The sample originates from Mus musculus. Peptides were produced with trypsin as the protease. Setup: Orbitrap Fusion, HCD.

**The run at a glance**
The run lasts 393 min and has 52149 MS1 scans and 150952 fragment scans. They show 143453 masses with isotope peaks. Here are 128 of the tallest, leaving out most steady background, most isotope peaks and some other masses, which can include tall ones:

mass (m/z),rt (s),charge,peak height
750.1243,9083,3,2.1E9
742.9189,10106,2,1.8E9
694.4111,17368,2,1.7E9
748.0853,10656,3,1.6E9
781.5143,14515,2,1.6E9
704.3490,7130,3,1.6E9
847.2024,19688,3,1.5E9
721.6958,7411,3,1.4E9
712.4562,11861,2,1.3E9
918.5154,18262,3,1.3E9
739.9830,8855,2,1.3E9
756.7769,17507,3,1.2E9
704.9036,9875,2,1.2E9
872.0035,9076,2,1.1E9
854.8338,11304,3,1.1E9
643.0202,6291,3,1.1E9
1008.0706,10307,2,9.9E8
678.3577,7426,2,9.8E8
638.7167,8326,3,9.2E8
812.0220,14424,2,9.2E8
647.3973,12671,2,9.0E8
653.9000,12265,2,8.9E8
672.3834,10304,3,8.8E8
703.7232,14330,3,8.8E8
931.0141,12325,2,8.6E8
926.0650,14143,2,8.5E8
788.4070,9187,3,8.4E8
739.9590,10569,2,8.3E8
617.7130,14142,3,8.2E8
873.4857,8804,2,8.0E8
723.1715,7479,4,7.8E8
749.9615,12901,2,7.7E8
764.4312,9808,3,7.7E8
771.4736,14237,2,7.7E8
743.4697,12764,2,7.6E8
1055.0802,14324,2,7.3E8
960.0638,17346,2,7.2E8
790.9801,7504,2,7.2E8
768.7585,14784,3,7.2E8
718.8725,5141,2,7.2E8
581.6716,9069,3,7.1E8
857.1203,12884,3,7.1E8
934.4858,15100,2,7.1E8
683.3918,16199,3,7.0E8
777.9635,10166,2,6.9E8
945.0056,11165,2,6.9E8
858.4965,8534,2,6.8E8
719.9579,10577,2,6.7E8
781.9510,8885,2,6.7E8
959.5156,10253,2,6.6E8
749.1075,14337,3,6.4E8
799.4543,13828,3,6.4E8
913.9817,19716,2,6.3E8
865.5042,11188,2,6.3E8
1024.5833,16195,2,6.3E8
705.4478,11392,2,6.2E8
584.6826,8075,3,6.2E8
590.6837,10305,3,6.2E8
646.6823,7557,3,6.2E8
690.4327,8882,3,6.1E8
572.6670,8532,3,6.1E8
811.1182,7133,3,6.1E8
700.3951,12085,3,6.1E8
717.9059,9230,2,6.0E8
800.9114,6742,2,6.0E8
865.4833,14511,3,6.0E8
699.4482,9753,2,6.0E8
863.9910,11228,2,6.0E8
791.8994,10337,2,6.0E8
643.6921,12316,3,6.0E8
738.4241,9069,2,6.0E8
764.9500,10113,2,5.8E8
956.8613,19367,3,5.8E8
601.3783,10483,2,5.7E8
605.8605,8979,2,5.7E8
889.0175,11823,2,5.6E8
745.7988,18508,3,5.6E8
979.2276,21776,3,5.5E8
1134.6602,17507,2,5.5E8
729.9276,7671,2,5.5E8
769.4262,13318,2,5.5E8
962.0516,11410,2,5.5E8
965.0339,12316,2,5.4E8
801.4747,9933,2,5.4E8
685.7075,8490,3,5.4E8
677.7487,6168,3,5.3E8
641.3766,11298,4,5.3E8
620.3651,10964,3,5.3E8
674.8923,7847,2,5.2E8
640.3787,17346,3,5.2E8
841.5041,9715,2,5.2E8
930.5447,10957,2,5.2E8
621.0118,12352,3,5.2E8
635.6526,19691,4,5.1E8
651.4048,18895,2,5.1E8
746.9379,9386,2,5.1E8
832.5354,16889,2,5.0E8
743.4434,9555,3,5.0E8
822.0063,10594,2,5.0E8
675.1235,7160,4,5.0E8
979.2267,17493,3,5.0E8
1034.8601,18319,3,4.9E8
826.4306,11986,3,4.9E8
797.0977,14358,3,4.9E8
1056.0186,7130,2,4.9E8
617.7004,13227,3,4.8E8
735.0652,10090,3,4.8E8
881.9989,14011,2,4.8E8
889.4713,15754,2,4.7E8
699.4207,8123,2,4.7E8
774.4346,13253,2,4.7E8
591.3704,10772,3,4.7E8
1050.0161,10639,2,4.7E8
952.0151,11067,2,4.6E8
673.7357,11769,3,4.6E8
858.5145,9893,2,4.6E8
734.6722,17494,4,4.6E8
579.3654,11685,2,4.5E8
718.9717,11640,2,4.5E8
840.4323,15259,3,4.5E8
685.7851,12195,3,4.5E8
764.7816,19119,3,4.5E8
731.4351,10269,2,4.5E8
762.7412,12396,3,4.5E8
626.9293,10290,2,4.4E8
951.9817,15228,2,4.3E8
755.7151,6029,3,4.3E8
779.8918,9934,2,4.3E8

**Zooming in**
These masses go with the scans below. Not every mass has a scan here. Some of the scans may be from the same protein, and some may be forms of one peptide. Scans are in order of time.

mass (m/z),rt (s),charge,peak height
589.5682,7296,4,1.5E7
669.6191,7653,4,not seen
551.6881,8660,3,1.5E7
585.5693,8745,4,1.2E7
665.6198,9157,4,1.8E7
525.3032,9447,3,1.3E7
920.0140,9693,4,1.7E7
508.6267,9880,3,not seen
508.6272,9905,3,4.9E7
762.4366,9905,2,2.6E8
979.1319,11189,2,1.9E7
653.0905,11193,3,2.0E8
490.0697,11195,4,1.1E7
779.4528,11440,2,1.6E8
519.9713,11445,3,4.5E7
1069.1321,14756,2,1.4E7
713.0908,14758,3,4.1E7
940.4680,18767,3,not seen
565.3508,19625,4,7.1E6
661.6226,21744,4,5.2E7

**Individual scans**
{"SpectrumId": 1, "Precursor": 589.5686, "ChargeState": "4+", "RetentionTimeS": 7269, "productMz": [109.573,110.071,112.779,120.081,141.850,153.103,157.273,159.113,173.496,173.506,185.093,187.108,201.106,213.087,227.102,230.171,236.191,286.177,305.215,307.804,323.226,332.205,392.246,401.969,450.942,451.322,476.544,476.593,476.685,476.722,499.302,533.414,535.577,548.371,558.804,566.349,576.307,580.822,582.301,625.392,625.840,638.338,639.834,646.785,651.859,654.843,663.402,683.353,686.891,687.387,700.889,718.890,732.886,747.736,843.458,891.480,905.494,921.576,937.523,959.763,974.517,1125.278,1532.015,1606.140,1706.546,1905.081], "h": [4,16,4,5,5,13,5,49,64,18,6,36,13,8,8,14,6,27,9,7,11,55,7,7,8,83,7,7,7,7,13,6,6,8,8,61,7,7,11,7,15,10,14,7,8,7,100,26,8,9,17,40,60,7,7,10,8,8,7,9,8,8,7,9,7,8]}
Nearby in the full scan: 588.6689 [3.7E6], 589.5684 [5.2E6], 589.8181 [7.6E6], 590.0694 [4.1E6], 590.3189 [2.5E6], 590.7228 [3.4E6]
Leading candidate: SVVLM[Oxidation]SHLGRPDGVPMPDK[TMTpro]
How sure: good, 90%
Other candidates: SVVLMSHLGRP[Oxidation]DGVPMPDK[TMTpro] (speculative, 5%)
Fragment ions (top candidate):
110.071 → imm. H
159.113 → a2+
185.093 → internal PD-CO
187.108 → b2+
213.087 → internal PD
286.177 → b3+
305.215 → tag ion
332.205 → y3++
451.322 → y1+
566.349 → y2+
654.843 → b12++
663.402 → y3+
683.353 → b13++
732.886 → b14++
905.494 → y14++

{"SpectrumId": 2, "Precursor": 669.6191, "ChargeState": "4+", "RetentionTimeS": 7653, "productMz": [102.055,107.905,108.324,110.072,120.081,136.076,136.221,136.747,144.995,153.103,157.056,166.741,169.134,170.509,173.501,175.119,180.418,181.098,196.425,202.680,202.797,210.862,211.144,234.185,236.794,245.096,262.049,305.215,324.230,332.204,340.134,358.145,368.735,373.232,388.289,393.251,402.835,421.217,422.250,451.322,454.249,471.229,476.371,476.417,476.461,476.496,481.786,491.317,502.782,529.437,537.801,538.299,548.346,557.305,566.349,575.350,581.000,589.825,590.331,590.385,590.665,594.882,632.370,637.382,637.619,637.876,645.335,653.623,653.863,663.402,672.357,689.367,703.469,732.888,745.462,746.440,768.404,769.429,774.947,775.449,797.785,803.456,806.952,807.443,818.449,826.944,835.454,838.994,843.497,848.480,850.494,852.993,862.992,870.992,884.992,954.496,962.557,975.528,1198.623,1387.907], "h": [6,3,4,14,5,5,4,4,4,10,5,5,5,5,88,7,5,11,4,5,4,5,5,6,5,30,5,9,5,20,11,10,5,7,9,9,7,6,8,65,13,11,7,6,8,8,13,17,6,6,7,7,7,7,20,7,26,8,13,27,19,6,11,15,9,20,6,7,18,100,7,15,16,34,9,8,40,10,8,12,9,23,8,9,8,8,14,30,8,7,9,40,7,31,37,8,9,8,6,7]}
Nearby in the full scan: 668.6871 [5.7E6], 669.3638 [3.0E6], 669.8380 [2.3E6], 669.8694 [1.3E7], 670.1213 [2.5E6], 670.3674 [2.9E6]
Against scan 1, this peptide measures about 320.20 Da heavier. Recurring here: scan 1's y1+, y2+, y3+ and y3++.
Leading candidate: [TMTpro]-SVVLM[Oxidation]SHLGRPDGVPM[Oxidation]PDK[TMTpro]
How sure: firm, 99%
Other candidates: none in contention
Fragment ions:
110.072 → imm. H
305.215 → tag ion
332.204 → y3++
422.250 → y5-CH4SO++
451.322 → y1+
454.249 → y5++
491.317 → b2+
537.801 → b7++
538.299 → b12+++
557.305 → b13+++
566.349 → y2+
590.331 → b14+++
590.385 → b3+
590.665 → b14+++ isotope
653.623 → precursor-CH4SO++++
663.402 → y3+
703.469 → b4+
746.440 → y4-CH4SO+
806.952 → b12++
826.944 → b13-NH3++
835.454 → b13++
843.497 → y5-CH4SO+
884.992 → b14++

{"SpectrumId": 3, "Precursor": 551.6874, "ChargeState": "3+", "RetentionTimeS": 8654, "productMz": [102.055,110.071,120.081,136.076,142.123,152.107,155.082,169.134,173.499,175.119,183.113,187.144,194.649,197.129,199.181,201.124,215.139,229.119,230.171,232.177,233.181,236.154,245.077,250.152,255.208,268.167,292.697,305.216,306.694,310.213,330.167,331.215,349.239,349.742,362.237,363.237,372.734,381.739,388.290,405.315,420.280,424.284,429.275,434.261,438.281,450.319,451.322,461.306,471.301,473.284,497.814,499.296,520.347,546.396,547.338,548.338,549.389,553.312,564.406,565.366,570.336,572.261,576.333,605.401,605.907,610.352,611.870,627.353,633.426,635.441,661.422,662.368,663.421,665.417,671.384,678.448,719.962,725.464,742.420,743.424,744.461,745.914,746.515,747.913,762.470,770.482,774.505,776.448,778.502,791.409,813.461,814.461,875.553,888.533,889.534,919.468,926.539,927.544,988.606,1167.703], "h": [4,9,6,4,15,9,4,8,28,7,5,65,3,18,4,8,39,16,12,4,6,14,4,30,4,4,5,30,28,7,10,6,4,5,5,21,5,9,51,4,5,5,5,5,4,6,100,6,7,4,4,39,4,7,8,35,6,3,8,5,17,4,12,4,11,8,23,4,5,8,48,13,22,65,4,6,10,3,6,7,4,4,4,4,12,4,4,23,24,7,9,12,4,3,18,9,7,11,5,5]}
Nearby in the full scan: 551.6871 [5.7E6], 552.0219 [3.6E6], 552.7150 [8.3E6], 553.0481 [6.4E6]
Leading candidate: LTLDK[TMTpro]LDVK[TMTpro]
How sure: firm, 99%
Other candidates: none in contention
Fragment ions:
187.144 → a2+
197.129 → b2-H2O+
215.139 → b2+
305.216 → tag ion
310.213 → b3-H2O+
330.167 → internal TLD
429.275 → b5-H2O++
438.281 → b5++
451.322 → y1+
605.907 → y5++
661.422 → internal LDK[TMTpro]
663.421 → y6++
665.417 → y3+
719.962 → y7++
762.470 → internal TLDK[TMTpro]
770.482 → y8++
774.505 → internal LDK[TMTpro]L
776.448 → internal DK[TMTpro]LD
778.502 → y4+
875.553 → b5+

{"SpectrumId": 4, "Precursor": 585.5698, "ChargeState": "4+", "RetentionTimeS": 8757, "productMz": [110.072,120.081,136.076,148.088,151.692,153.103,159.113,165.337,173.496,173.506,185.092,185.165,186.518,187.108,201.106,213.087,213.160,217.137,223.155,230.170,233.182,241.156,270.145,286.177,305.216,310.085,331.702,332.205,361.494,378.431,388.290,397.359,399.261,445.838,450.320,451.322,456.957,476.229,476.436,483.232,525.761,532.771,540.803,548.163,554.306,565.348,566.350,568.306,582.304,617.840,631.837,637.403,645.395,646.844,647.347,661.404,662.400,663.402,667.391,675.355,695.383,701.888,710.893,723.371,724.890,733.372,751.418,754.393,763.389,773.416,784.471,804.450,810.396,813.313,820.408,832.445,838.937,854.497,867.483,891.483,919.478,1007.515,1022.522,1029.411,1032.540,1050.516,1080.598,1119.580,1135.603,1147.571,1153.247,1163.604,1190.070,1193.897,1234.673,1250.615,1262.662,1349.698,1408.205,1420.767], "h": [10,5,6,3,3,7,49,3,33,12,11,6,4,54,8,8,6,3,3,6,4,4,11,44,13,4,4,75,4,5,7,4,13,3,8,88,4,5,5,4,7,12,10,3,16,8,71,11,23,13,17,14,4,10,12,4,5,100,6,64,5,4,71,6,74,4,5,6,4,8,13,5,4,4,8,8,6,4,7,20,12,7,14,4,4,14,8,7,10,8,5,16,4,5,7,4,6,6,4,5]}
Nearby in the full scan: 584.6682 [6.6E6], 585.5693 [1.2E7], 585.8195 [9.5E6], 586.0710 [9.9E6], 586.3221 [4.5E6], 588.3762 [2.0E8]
Against scan 1, the neutral mass is about 16.00 Da lighter. Recurring here: that scan's b2+, b3+, y1+, y2+, y3+ and y3++. Moved by the same mass, divided by the ion's charge: that scan's b12++ to 646.844, b13++ to 675.355, b14++ to 724.890.
Leading candidate: SVVLMSHLGRPDGVPMPDK[TMTpro]
How sure: firm, 99%
Other candidates: none in contention
Fragment ions:
110.072 → imm. H
159.113 → a2+
185.092 → internal PD-CO
185.165 → internal VL-CO
187.108 → b2+
213.087 → internal PD
213.160 → internal VL
286.177 → b3+
305.216 → tag ion
332.205 → y3++
399.261 → b4+
451.322 → y1+
540.803 → b10++
566.350 → y2+
645.395 → y3-H2O+
646.844 → b12++
647.347 → b12++ isotope
663.402 → y3+
675.355 → b13++
724.890 → b14++
751.418 → y18+++
754.393 → b7+
773.416 → b15++
838.937 → b16++
867.483 → b8+
1080.598 → b10+
1349.698 → b13+

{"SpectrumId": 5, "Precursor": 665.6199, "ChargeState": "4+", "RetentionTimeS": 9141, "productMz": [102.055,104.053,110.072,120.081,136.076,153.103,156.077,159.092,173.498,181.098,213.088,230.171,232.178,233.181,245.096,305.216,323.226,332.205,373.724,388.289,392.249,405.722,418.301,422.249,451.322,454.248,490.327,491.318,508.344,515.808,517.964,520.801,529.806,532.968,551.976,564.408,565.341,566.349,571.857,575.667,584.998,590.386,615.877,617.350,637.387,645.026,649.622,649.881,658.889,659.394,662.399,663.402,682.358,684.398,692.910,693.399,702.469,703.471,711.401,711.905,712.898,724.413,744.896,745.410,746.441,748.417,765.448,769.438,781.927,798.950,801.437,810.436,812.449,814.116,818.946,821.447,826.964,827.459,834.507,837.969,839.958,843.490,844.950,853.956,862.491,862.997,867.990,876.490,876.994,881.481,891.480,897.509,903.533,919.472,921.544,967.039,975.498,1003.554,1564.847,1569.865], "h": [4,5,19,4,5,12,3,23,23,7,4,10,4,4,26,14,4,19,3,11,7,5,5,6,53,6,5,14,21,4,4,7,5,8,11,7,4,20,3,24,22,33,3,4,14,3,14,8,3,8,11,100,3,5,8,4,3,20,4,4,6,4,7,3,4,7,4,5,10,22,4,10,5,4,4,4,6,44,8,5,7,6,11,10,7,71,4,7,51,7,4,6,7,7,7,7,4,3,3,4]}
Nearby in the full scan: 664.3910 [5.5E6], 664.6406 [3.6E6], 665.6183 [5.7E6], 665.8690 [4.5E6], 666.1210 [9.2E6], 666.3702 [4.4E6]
Relative to scan 2, the neutral mass is about 16.00 Da lighter. Shared peaks include that scan's b2+, b3+, b4+, y1+, y2+, y3+, y3++ and y5++. Moved by the same mass, divided by the ion's charge: scan 2's b7++ to 529.806, b12++ to 798.950, b12+++ to 532.968, b13++ to 827.459, b13+++ to 551.976.
Leading candidate: [TMTpro]-SVVLMSHLGRPDGVPM[Oxidation]PDK[TMTpro]
How sure: firm, 99%
Other candidates: none in contention
Fragment ions:
104.053 → imm. M
110.072 → imm. H
213.088 → internal PD
245.096 → internal PM[Oxidation]
305.216 → tag ion
332.205 → y3++
373.724 → y4-CH4SO++
392.249 → b1+
405.722 → y4++
422.249 → y5-CH4SO++
451.322 → y1+
454.248 → y5++
491.318 → b2+
520.801 → b7-H2O++
529.806 → b7++
532.968 → b12+++
551.976 → b13+++
566.349 → y2+
584.998 → b14+++
590.386 → b3+
617.350 → b15+++
649.622 → precursor-CH4SO++++
663.402 → y3+
684.398 → b10-NH3++
692.910 → b10++
703.471 → b4+
712.898 → y11-CH4SO++
744.896 → y11++
746.441 → y4-CH4SO+
769.438 → y12-CH4SO++
798.950 → b12++
801.437 → y12++
810.436 → y4+
818.946 → b13-NH3++
827.459 → b13++
834.507 → b5+
843.490 → y5-CH4SO+
867.990 → b14-H2O++
876.994 → b14++
903.533 → b6-H2O+
921.544 → b6+

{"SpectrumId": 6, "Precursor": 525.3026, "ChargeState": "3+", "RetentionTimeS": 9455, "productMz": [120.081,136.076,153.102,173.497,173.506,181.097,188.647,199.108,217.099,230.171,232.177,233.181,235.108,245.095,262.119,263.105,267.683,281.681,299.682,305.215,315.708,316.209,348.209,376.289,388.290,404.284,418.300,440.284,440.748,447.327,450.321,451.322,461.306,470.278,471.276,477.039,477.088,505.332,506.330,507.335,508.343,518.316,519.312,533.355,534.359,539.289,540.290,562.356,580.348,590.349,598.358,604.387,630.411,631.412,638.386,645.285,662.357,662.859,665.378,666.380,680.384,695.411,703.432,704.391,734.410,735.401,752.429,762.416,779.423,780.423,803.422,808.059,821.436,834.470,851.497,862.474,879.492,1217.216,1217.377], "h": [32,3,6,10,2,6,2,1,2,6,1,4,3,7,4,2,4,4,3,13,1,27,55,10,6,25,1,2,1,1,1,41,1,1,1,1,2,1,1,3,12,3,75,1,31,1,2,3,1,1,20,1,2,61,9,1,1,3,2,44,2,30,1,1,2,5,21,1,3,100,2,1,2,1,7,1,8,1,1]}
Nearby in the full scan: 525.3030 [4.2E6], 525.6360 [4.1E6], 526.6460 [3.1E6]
Leading candidate: [TMTpro]-VDFNVPM[Oxidation]K[TMTpro]
How sure: firm, 99%
Other candidates: none in contention
Fragment ions:
120.081 → imm. F
235.108 → internal DF-CO
245.095 → internal PM[Oxidation]
262.119 → internal FN
263.105 → internal DF
267.683 → y2-CH4SO++
299.682 → y2++
305.215 → tag ion
316.209 → y3-CH4SO++
348.209 → y3++
376.289 → a1+
404.284 → b1+
451.322 → y1+
519.312 → b2+
534.359 → y2-CH4SO+
580.348 → y2-H2O+
598.358 → y2+
631.412 → y3-CH4SO+
638.386 → a3+
666.380 → b3+
695.411 → y3+
752.429 → a4+
762.416 → b4-H2O+
780.423 → b4+
851.497 → a5+
862.474 → b5-NH3+
879.492 → b5+

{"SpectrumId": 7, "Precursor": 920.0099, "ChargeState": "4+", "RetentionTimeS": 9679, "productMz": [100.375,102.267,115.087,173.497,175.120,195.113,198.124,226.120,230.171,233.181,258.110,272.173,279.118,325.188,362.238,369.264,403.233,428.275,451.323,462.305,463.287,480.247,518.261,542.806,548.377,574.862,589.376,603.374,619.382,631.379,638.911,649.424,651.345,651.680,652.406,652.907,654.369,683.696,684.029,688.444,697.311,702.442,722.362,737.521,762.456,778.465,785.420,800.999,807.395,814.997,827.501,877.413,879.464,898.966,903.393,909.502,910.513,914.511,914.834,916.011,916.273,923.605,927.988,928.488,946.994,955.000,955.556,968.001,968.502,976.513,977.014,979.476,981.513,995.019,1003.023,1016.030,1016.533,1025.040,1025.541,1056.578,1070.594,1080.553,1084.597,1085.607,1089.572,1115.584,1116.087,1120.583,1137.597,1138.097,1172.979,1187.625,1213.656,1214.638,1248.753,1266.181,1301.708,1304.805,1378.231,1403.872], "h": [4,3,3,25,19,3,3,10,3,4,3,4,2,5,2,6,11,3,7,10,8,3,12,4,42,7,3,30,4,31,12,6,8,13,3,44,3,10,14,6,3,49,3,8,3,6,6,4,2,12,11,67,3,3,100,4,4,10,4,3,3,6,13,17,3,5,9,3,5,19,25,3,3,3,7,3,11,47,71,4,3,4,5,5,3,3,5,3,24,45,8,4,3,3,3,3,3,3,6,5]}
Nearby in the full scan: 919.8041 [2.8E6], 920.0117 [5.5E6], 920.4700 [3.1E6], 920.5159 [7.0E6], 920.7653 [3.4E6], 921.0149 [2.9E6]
Leading candidate: [TMTpro]-K[TMTpro]WPQGVVPQPPPSTPATTEITTTPERPR
How sure: firm, 99%
Other candidates: none in contention
Fragment ions:
175.120 → y1+
272.173 → y2+
325.188 → internal VPQ
369.264 → b1++
428.275 → y3+
462.305 → b2++
480.247 → internal PPPST
574.862 → b4++
603.374 → b5++
651.345 → y18+++
651.680 → y18+++ isotope
652.907 → b6++
654.369 → y5+
683.696 → y19+++
684.029 → y19+++ isotope
702.442 → b7++
737.521 → b1+
785.420 → y14++
814.997 → b9++
879.464 → y16++
923.605 → b2+
927.988 → y17++
928.488 → y17++ isotope
968.001 → y18-NH3++
968.502 → y18-NH3++ isotope
976.513 → y18++
977.014 → y18++ isotope
1016.030 → y19-H2O++
1016.533 → y19-NH3++
1025.040 → y19++
1025.541 → y19++ isotope
1070.594 → y9+
1080.553 → y20-NH3++
1137.597 → y21++
1138.097 → y21++ isotope
1304.805 → b6+
1403.872 → b7+

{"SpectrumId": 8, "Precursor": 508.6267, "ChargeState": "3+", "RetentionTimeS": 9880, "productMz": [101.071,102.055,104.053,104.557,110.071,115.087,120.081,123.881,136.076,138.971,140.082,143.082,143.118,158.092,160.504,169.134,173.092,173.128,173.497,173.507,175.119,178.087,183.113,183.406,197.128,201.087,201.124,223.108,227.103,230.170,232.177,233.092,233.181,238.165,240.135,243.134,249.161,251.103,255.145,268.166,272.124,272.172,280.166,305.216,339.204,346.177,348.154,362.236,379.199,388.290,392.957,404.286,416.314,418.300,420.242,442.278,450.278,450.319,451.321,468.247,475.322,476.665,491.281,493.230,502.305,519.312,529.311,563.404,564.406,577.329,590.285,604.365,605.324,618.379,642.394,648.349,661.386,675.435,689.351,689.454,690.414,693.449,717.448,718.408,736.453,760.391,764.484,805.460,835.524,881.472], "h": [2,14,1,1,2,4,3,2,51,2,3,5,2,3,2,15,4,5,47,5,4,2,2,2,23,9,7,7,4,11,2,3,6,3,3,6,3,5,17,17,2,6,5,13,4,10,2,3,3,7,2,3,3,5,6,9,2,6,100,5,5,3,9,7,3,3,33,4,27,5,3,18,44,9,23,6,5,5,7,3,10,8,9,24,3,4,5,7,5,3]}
Leading candidate: YSLEPVAAELK[TMTpro]
How sure: firm, 99%
Other candidates: none in contention
Fragment ions:
102.055 → imm. E
136.076 → imm. Y
223.108 → a2+
233.092 → b2-H2O+
251.103 → b2+
268.166 → internal PVA
272.124 → internal AAE
305.216 → tag ion
339.204 → internal PVAA
346.177 → b3-H2O+
451.321 → y1+
468.247 → internal PVAAE
493.230 → b4+
564.406 → y2+
590.285 → b5+
675.435 → y3-H2O+
689.351 → b6+
693.449 → y3+
760.391 → b7+
764.484 → y4+
835.524 → y5+

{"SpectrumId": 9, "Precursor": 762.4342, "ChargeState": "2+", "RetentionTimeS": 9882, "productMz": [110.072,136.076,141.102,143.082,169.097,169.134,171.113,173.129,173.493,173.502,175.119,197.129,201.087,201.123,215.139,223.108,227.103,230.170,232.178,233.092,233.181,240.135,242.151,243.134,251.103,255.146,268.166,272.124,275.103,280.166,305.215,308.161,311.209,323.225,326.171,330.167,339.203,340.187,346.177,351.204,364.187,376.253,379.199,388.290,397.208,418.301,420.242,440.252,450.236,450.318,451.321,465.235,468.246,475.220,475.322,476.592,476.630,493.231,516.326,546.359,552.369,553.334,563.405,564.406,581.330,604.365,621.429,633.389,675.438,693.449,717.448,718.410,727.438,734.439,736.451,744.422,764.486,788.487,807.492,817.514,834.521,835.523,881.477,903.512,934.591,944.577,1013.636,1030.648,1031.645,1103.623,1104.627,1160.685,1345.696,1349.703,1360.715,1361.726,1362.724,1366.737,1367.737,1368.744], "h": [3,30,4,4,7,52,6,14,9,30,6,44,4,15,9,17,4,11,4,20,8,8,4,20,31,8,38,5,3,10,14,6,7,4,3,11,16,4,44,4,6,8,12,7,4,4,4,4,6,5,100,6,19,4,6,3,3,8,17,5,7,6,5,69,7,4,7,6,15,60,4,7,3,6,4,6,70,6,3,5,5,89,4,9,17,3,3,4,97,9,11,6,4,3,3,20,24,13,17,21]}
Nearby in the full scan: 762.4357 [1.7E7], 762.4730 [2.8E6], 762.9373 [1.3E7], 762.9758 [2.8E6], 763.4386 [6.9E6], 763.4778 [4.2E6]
Same neutral mass as scan 8, at another charge and at about the same time. Recurring here: scan 8's b2+, b4+, y1+, y2+, y3+, y4+ and y5+.
Leading candidate: YSLEPVAAELK[TMTpro]
How sure: firm, 99%
Other candidates: none in contention
Fragment ions:
136.076 → imm. Y
143.082 → internal AA
169.134 → internal PV-CO
171.113 → internal VA
173.129 → internal SL-CO
197.129 → internal PV
201.087 → internal AE
201.123 → internal SL
215.139 → internal LE-CO
223.108 → a2+
227.103 → internal EP
233.092 → b2-H2O+
242.151 → internal VAA
243.134 → internal LE
251.103 → b2+
268.166 → internal PVA
272.124 → internal AAE
305.215 → tag ion
308.161 → internal EPV-H2O
326.171 → internal EPV
330.167 → internal SLE
339.203 → internal PVAA
340.187 → internal LEP
346.177 → b3-H2O+
364.187 → b3+
397.208 → internal EPVA
451.321 → y1+
465.235 → a4+
468.246 → internal PVAAE
475.220 → b4-H2O+
493.231 → b4+
516.326 → y7++
564.406 → y2+
581.330 → internal PVAAEL
675.438 → y3-H2O+
693.449 → y3+
764.486 → y4+
817.514 → y5-H2O+
835.523 → y5+
934.591 → y6+
1013.636 → y7-H2O+
1031.645 → y7+
1160.685 → y8+

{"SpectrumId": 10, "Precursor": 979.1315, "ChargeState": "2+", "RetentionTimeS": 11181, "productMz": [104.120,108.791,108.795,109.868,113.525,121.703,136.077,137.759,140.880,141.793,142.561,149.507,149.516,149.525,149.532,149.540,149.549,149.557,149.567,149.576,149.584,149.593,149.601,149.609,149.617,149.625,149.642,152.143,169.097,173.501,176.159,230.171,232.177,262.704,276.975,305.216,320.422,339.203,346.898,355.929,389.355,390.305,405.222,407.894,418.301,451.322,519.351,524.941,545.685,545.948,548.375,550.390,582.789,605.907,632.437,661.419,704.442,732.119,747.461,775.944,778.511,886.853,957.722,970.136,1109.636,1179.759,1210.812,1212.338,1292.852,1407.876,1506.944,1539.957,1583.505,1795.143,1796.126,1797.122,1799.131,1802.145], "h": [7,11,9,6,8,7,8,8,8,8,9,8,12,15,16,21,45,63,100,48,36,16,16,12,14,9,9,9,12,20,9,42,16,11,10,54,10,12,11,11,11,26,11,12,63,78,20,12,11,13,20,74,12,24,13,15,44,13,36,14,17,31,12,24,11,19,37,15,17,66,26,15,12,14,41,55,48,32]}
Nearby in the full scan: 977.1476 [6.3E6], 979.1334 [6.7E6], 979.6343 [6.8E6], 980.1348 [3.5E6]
Relative to scan 3, the neutral mass is about 304.21 Da heavier. Recurring here: scan 3's y1+, y4+ and y5++. Shifted by that mass: scan 3's b2+ to 519.351, b5+ to 1179.759.
Leading candidate: [TMTpro]-LTLDK[TMTpro]LDVK[TMTpro]
How sure: firm, 99%
Other candidates: none in contention
Fragment ions:
305.216 → tag ion
390.305 → a1+
418.301 → b1+
451.322 → y1+
519.351 → b2+
550.390 → y2+
605.907 → y5++
632.437 → b3+
661.419 → internal LDK[TMTpro]
704.442 → b7++
747.461 → b4+
778.511 → y4+
970.136 → precursor-H2O++
1179.759 → b5+
1210.812 → y5+
1292.852 → b6+
1407.876 → b7+
1506.944 → b8+
1539.957 → y8+

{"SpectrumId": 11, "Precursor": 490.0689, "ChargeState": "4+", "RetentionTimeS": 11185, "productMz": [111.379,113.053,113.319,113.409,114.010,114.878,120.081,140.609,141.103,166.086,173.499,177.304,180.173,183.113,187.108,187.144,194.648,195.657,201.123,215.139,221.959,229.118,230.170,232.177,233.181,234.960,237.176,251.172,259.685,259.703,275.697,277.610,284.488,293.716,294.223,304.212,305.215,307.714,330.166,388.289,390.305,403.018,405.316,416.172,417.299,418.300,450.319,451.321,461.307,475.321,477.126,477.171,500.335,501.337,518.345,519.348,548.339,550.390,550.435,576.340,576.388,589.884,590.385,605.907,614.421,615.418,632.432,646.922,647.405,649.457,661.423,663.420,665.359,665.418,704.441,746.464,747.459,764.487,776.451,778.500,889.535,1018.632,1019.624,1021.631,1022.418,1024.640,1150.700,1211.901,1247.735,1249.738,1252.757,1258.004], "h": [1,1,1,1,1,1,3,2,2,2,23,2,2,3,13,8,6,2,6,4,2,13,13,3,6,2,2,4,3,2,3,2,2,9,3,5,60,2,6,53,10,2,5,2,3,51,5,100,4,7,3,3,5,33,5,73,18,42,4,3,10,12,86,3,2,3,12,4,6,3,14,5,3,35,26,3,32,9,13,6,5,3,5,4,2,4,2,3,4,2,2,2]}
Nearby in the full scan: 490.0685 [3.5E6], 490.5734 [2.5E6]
Same neutral mass as scan 10, at another charge and at about the same time. Recurring here: scan 10's b2+, b3+, b4+, b7++, y1+, y2+, y4+ and y5++.
Leading candidate: [TMTpro]-LTLDK[TMTpro]LDVK[TMTpro]
How sure: firm, 99%
Other candidates: none in contention
Fragment ions:
187.144 → internal TL-CO
201.123 → internal LD-CO
215.139 → internal TL
229.118 → internal LD
275.697 → y2++
305.215 → tag ion
330.166 → internal TLD
390.305 → a1+
418.300 → b1+
451.321 → y1+
501.337 → b2-H2O+
519.348 → b2+
548.339 → internal DK[TMTpro]
550.390 → y2+
590.385 → b5++
605.907 → y5++
614.421 → b3-H2O+
632.432 → b3+
646.922 → b6++
647.405 → y3-H2O+
661.423 → internal LDK[TMTpro]
663.420 → y6++
665.418 → y3+
704.441 → b7++
747.459 → b4+
776.451 → internal DK[TMTpro]LD
778.500 → y4+

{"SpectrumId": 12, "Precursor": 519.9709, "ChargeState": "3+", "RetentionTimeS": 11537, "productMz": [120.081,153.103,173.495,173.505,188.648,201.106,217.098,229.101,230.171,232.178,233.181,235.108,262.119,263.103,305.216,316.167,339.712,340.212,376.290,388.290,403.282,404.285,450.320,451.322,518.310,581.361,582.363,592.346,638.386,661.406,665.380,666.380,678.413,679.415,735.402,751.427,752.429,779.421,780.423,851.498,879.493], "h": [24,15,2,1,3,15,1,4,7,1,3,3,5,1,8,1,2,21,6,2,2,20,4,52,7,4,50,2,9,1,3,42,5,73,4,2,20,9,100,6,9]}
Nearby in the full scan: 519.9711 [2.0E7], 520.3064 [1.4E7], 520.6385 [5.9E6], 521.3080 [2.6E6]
Relative to scan 6, the neutral mass is about 16.00 Da lighter. Recurring here: that scan's b1+, b3+, b4+, b5+ and y1+. Moved by the same mass, divided by the ion's charge: scan 6's y2+ to 582.363, y3+ to 679.415, y3++ to 340.212.
Leading candidate: [TMTpro]-VDFNVPMK[TMTpro]
How sure: firm, 99%
Other candidates: none in contention
Fragment ions:
120.081 → imm. F
201.106 → internal PM-CO
229.101 → internal PM
235.108 → internal DF-CO
262.119 → internal FN
263.103 → internal DF
305.216 → tag ion
340.212 → y3++
376.290 → a1+
404.285 → b1+
451.322 → y1+
582.363 → y2+
638.386 → a3+
661.406 → y3-H2O+
666.380 → b3+
679.415 → y3+
752.429 → a4+
780.423 → b4+
851.498 → a5+
879.493 → b5+

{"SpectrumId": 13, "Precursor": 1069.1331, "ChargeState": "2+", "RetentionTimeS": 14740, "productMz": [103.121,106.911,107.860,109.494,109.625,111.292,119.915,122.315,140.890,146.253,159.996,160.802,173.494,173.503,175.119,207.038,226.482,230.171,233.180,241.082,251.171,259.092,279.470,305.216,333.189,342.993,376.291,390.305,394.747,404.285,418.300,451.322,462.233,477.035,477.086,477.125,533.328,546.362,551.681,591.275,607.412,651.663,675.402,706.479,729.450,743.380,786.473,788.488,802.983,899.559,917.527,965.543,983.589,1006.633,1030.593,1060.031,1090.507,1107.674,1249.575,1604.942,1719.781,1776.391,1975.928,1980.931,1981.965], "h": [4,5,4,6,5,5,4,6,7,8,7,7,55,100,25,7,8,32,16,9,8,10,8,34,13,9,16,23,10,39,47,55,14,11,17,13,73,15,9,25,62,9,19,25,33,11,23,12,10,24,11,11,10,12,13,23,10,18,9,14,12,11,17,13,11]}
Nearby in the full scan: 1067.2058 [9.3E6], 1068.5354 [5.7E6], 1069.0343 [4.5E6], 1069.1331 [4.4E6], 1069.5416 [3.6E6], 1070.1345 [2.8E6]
Leading candidate: [TMTpro]-VEPVGLMTGSGVVGVK[TMTpro]
How sure: firm, 99%
Other candidates: none in contention
Fragment ions:
305.216 → tag ion
376.291 → a1+
404.285 → b1+
451.322 → y1+
533.328 → b2+
607.412 → y3+
706.479 → y4+
729.450 → b4+
786.473 → b5+
802.983 → y14++
899.559 → b6+
1006.633 → y8+
1030.593 → b7+
1107.674 → y9+
1604.942 → y14+

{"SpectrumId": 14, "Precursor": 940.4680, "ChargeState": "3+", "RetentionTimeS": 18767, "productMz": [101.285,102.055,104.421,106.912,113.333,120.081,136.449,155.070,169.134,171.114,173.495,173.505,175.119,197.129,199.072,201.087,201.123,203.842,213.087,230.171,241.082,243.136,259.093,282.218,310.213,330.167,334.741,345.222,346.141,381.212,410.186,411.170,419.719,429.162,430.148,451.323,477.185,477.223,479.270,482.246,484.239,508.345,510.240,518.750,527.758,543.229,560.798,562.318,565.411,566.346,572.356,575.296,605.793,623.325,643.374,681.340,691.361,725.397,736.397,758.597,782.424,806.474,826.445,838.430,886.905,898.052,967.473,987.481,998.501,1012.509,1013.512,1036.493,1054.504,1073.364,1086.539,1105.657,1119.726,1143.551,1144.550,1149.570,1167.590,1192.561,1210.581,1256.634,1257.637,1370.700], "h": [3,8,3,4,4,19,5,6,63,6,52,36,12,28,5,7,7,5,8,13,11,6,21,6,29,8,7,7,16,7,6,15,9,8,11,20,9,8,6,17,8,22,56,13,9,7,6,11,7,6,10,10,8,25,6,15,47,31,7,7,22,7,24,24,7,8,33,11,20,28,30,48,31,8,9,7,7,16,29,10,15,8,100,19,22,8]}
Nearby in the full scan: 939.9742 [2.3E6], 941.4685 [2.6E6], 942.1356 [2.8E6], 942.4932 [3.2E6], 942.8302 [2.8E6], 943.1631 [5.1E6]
Leading candidate: [TMTpro]-QEEFESIEEALPDTDVLYMTR
How sure: good, 90%
Other candidates: none in contention
Fragment ions:
102.055 → imm. E
120.081 → imm. F
175.119 → y1+
330.167 → internal ESI
429.162 → internal PDTD
562.318 → b2+
605.793 → y10++
691.361 → b3+
782.424 → y6+
838.430 → b4+
967.473 → b5+
998.501 → y8+
1036.493 → b6-H2O+
1054.504 → b6+
1149.570 → b7-H2O+
1167.590 → b7+
1192.561 → y10-H2O+
1210.581 → y10+

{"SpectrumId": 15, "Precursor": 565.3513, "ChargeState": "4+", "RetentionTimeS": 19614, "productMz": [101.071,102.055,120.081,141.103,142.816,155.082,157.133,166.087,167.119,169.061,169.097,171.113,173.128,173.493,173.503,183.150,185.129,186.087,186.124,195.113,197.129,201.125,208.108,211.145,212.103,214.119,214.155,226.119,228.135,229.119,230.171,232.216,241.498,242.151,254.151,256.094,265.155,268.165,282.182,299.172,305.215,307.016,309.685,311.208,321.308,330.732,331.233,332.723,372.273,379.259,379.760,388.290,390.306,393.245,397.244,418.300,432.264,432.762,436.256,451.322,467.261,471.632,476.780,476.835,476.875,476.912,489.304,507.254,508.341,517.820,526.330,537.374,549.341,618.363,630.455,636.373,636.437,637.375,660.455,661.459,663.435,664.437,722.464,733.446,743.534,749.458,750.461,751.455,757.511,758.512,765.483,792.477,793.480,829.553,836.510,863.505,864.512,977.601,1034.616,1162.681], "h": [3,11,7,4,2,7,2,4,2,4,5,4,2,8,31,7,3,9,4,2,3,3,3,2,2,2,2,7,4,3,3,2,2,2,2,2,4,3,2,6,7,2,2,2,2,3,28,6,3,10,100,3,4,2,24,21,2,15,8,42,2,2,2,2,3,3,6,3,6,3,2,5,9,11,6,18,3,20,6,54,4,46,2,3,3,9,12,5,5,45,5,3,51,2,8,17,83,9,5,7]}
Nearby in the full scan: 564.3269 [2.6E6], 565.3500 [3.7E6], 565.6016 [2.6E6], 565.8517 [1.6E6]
Leading candidate: [TMTpro]-LFVEALGQIGPAPPLK[TMTpro]
How sure: firm, 99%
Other candidates: none in contention
Fragment ions:
101.071 → imm. Q
102.055 → imm. E
120.081 → imm. F
141.103 → internal PA-CO
155.082 → internal GP
157.133 → internal AL-CO
167.119 → internal PP-CO
169.097 → internal PA
171.113 → internal LG
183.150 → internal PL-CO
185.129 → internal AL
186.087 → internal GQ
195.113 → internal PP
201.125 → internal VE-CO
211.145 → internal PL
214.155 → internal QI-CO
226.119 → internal GPA
229.119 → internal VE
242.151 → internal QI
268.165 → internal IGP
299.172 → internal LGQ
305.215 → tag ion
331.233 → y3++
379.760 → y4++
390.306 → a1+
418.300 → b1+
451.322 → y1+
537.374 → a2+
636.437 → a3+
661.459 → y3+
664.437 → b3+
758.512 → y4+
765.483 → a4+
793.480 → b4+
829.553 → y5+
864.512 → b5+
977.601 → b6+
1034.616 → b7+
1162.681 → b8+

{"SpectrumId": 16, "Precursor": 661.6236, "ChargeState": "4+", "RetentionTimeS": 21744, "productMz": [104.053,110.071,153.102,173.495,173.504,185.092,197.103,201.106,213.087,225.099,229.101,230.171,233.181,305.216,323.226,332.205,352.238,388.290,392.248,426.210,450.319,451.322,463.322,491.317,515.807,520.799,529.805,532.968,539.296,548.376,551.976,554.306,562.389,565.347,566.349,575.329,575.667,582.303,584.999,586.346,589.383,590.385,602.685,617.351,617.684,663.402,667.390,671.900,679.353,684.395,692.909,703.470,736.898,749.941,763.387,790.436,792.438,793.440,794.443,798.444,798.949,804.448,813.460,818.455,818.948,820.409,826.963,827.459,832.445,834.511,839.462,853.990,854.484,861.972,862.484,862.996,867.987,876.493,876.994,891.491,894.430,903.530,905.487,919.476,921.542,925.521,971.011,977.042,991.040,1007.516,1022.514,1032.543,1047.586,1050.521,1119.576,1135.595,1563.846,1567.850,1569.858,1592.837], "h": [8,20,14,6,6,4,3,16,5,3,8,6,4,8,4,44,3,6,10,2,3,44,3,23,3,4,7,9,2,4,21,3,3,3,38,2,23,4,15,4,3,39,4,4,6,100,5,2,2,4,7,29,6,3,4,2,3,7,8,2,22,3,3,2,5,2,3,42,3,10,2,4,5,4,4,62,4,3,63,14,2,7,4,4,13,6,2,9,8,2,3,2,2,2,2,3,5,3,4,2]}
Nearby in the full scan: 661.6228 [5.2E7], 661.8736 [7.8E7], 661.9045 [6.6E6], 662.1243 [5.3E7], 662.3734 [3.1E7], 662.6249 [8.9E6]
Relative to scan 4, the neutral mass is about 304.22 Da heavier. Recurring here: scan 4's y1+, y2+, y3+ and y3++. Shifted by that mass, divided by the ion's charge: scan 4's b2+ to 491.317, b3+ to 590.385, b4+ to 703.470, b10++ to 692.909, b12++ to 798.949.
Leading candidate: [TMTpro]-SVVLMSHLGRPDGVPMPDK[TMTpro]
How sure: firm, 99%
Other candidates: none in contention
Fragment ions:
104.053 → imm. M
110.071 → imm. H
185.092 → internal PD-CO
197.103 → internal SH-CO
201.106 → internal PM-CO
213.087 → internal PD
225.099 → internal SH
229.101 → internal PM
305.216 → tag ion
332.205 → y3++
392.248 → b1+
426.210 → internal GRPD
451.322 → y1+
463.322 → a2+
491.317 → b2+
520.799 → b7-H2O++
529.805 → b7++
532.968 → b12+++
551.976 → b13+++
562.389 → a3+
566.349 → y2+
584.999 → b14+++
586.346 → b8++
590.385 → b3+
617.351 → b15+++
617.684 → b15+++ isotope
663.402 → y3+
684.395 → b10-NH3++
692.909 → b10++
703.470 → b4+
736.898 → y11++
790.436 → b12-NH3++
793.440 → y12++
794.443 → y4+
798.949 → b12++
818.455 → b13-H2O++
818.948 → b13-NH3++
827.459 → b13++
834.511 → b5+
861.972 → y13++
867.987 → b14-H2O++
876.994 → b14++
891.491 → y5+
903.530 → b6-H2O+
905.487 → y14++
921.542 → b6+
925.521 → b15++
971.011 → y15++
991.040 → b16++
1047.586 → y7+
1567.850 → y12-H2O+

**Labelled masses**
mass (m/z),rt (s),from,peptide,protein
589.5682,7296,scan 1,SVVLM[Oxidation]SHLGRPDGVPMPDK[TMTpro] (site uncertain),Pgk1
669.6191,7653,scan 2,[TMTpro]-SVVLM[Oxidation]SHLGRPDGVPM[Oxidation]PDK[TMTpro],Pgk1
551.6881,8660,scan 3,LTLDK[TMTpro]LDVK[TMTpro],Pgk1
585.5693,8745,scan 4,SVVLMSHLGRPDGVPMPDK[TMTpro],Pgk1
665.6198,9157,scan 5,[TMTpro]-SVVLMSHLGRPDGVPM[Oxidation]PDK[TMTpro],Pgk1
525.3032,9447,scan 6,[TMTpro]-VDFNVPM[Oxidation]K[TMTpro],Pgk1 (or a close relative)
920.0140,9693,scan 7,[TMTpro]-K[TMTpro]WPQGVVPQPPPSTPATTEITTTPERPR,Cad
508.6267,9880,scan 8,YSLEPVAAELK[TMTpro],Pgk1
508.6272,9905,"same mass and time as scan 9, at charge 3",YSLEPVAAELK[TMTpro],Pgk1
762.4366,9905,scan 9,YSLEPVAAELK[TMTpro],Pgk1
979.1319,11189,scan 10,[TMTpro]-LTLDK[TMTpro]LDVK[TMTpro],Pgk1
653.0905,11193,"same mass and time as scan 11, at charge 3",[TMTpro]-LTLDK[TMTpro]LDVK[TMTpro],Pgk1
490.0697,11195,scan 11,[TMTpro]-LTLDK[TMTpro]LDVK[TMTpro],Pgk1
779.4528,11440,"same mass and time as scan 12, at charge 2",[TMTpro]-VDFNVPMK[TMTpro],Pgk1 (or a close relative)
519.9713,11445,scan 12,[TMTpro]-VDFNVPMK[TMTpro],Pgk1 (or a close relative)
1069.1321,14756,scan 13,[TMTpro]-VEPVGLMTGSGVVGVK[TMTpro],Cad
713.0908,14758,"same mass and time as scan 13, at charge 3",[TMTpro]-VEPVGLMTGSGVVGVK[TMTpro],Cad
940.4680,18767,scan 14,[TMTpro]-QEEFESIEEALPDTDVLYMTR,Cad
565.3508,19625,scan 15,[TMTpro]-LFVEALGQIGPAPPLK[TMTpro],Cad
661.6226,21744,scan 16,[TMTpro]-SVVLMSHLGRPDGVPMPDK[TMTpro],Pgk1

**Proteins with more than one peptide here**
- Scans 1, 2, 3, 4, 5, 6, 8, 9, 10, 11, 12 and 16: 4 peptides of Phosphoglycerate kinase 1 (Pgk1, P09411). These scans cover residues 7-15, 23-30 and 57-86 of its 417 residues. 1 of the peptides could also come from a close relative.
- Scans 7, 13, 14 and 15: 4 peptides of Multifunctional protein CAD (Cad, B2RQC6). These scans cover residues 1247-1262, 1435-1450, 1811-1838 and 2126-2146 of its 2225 residues.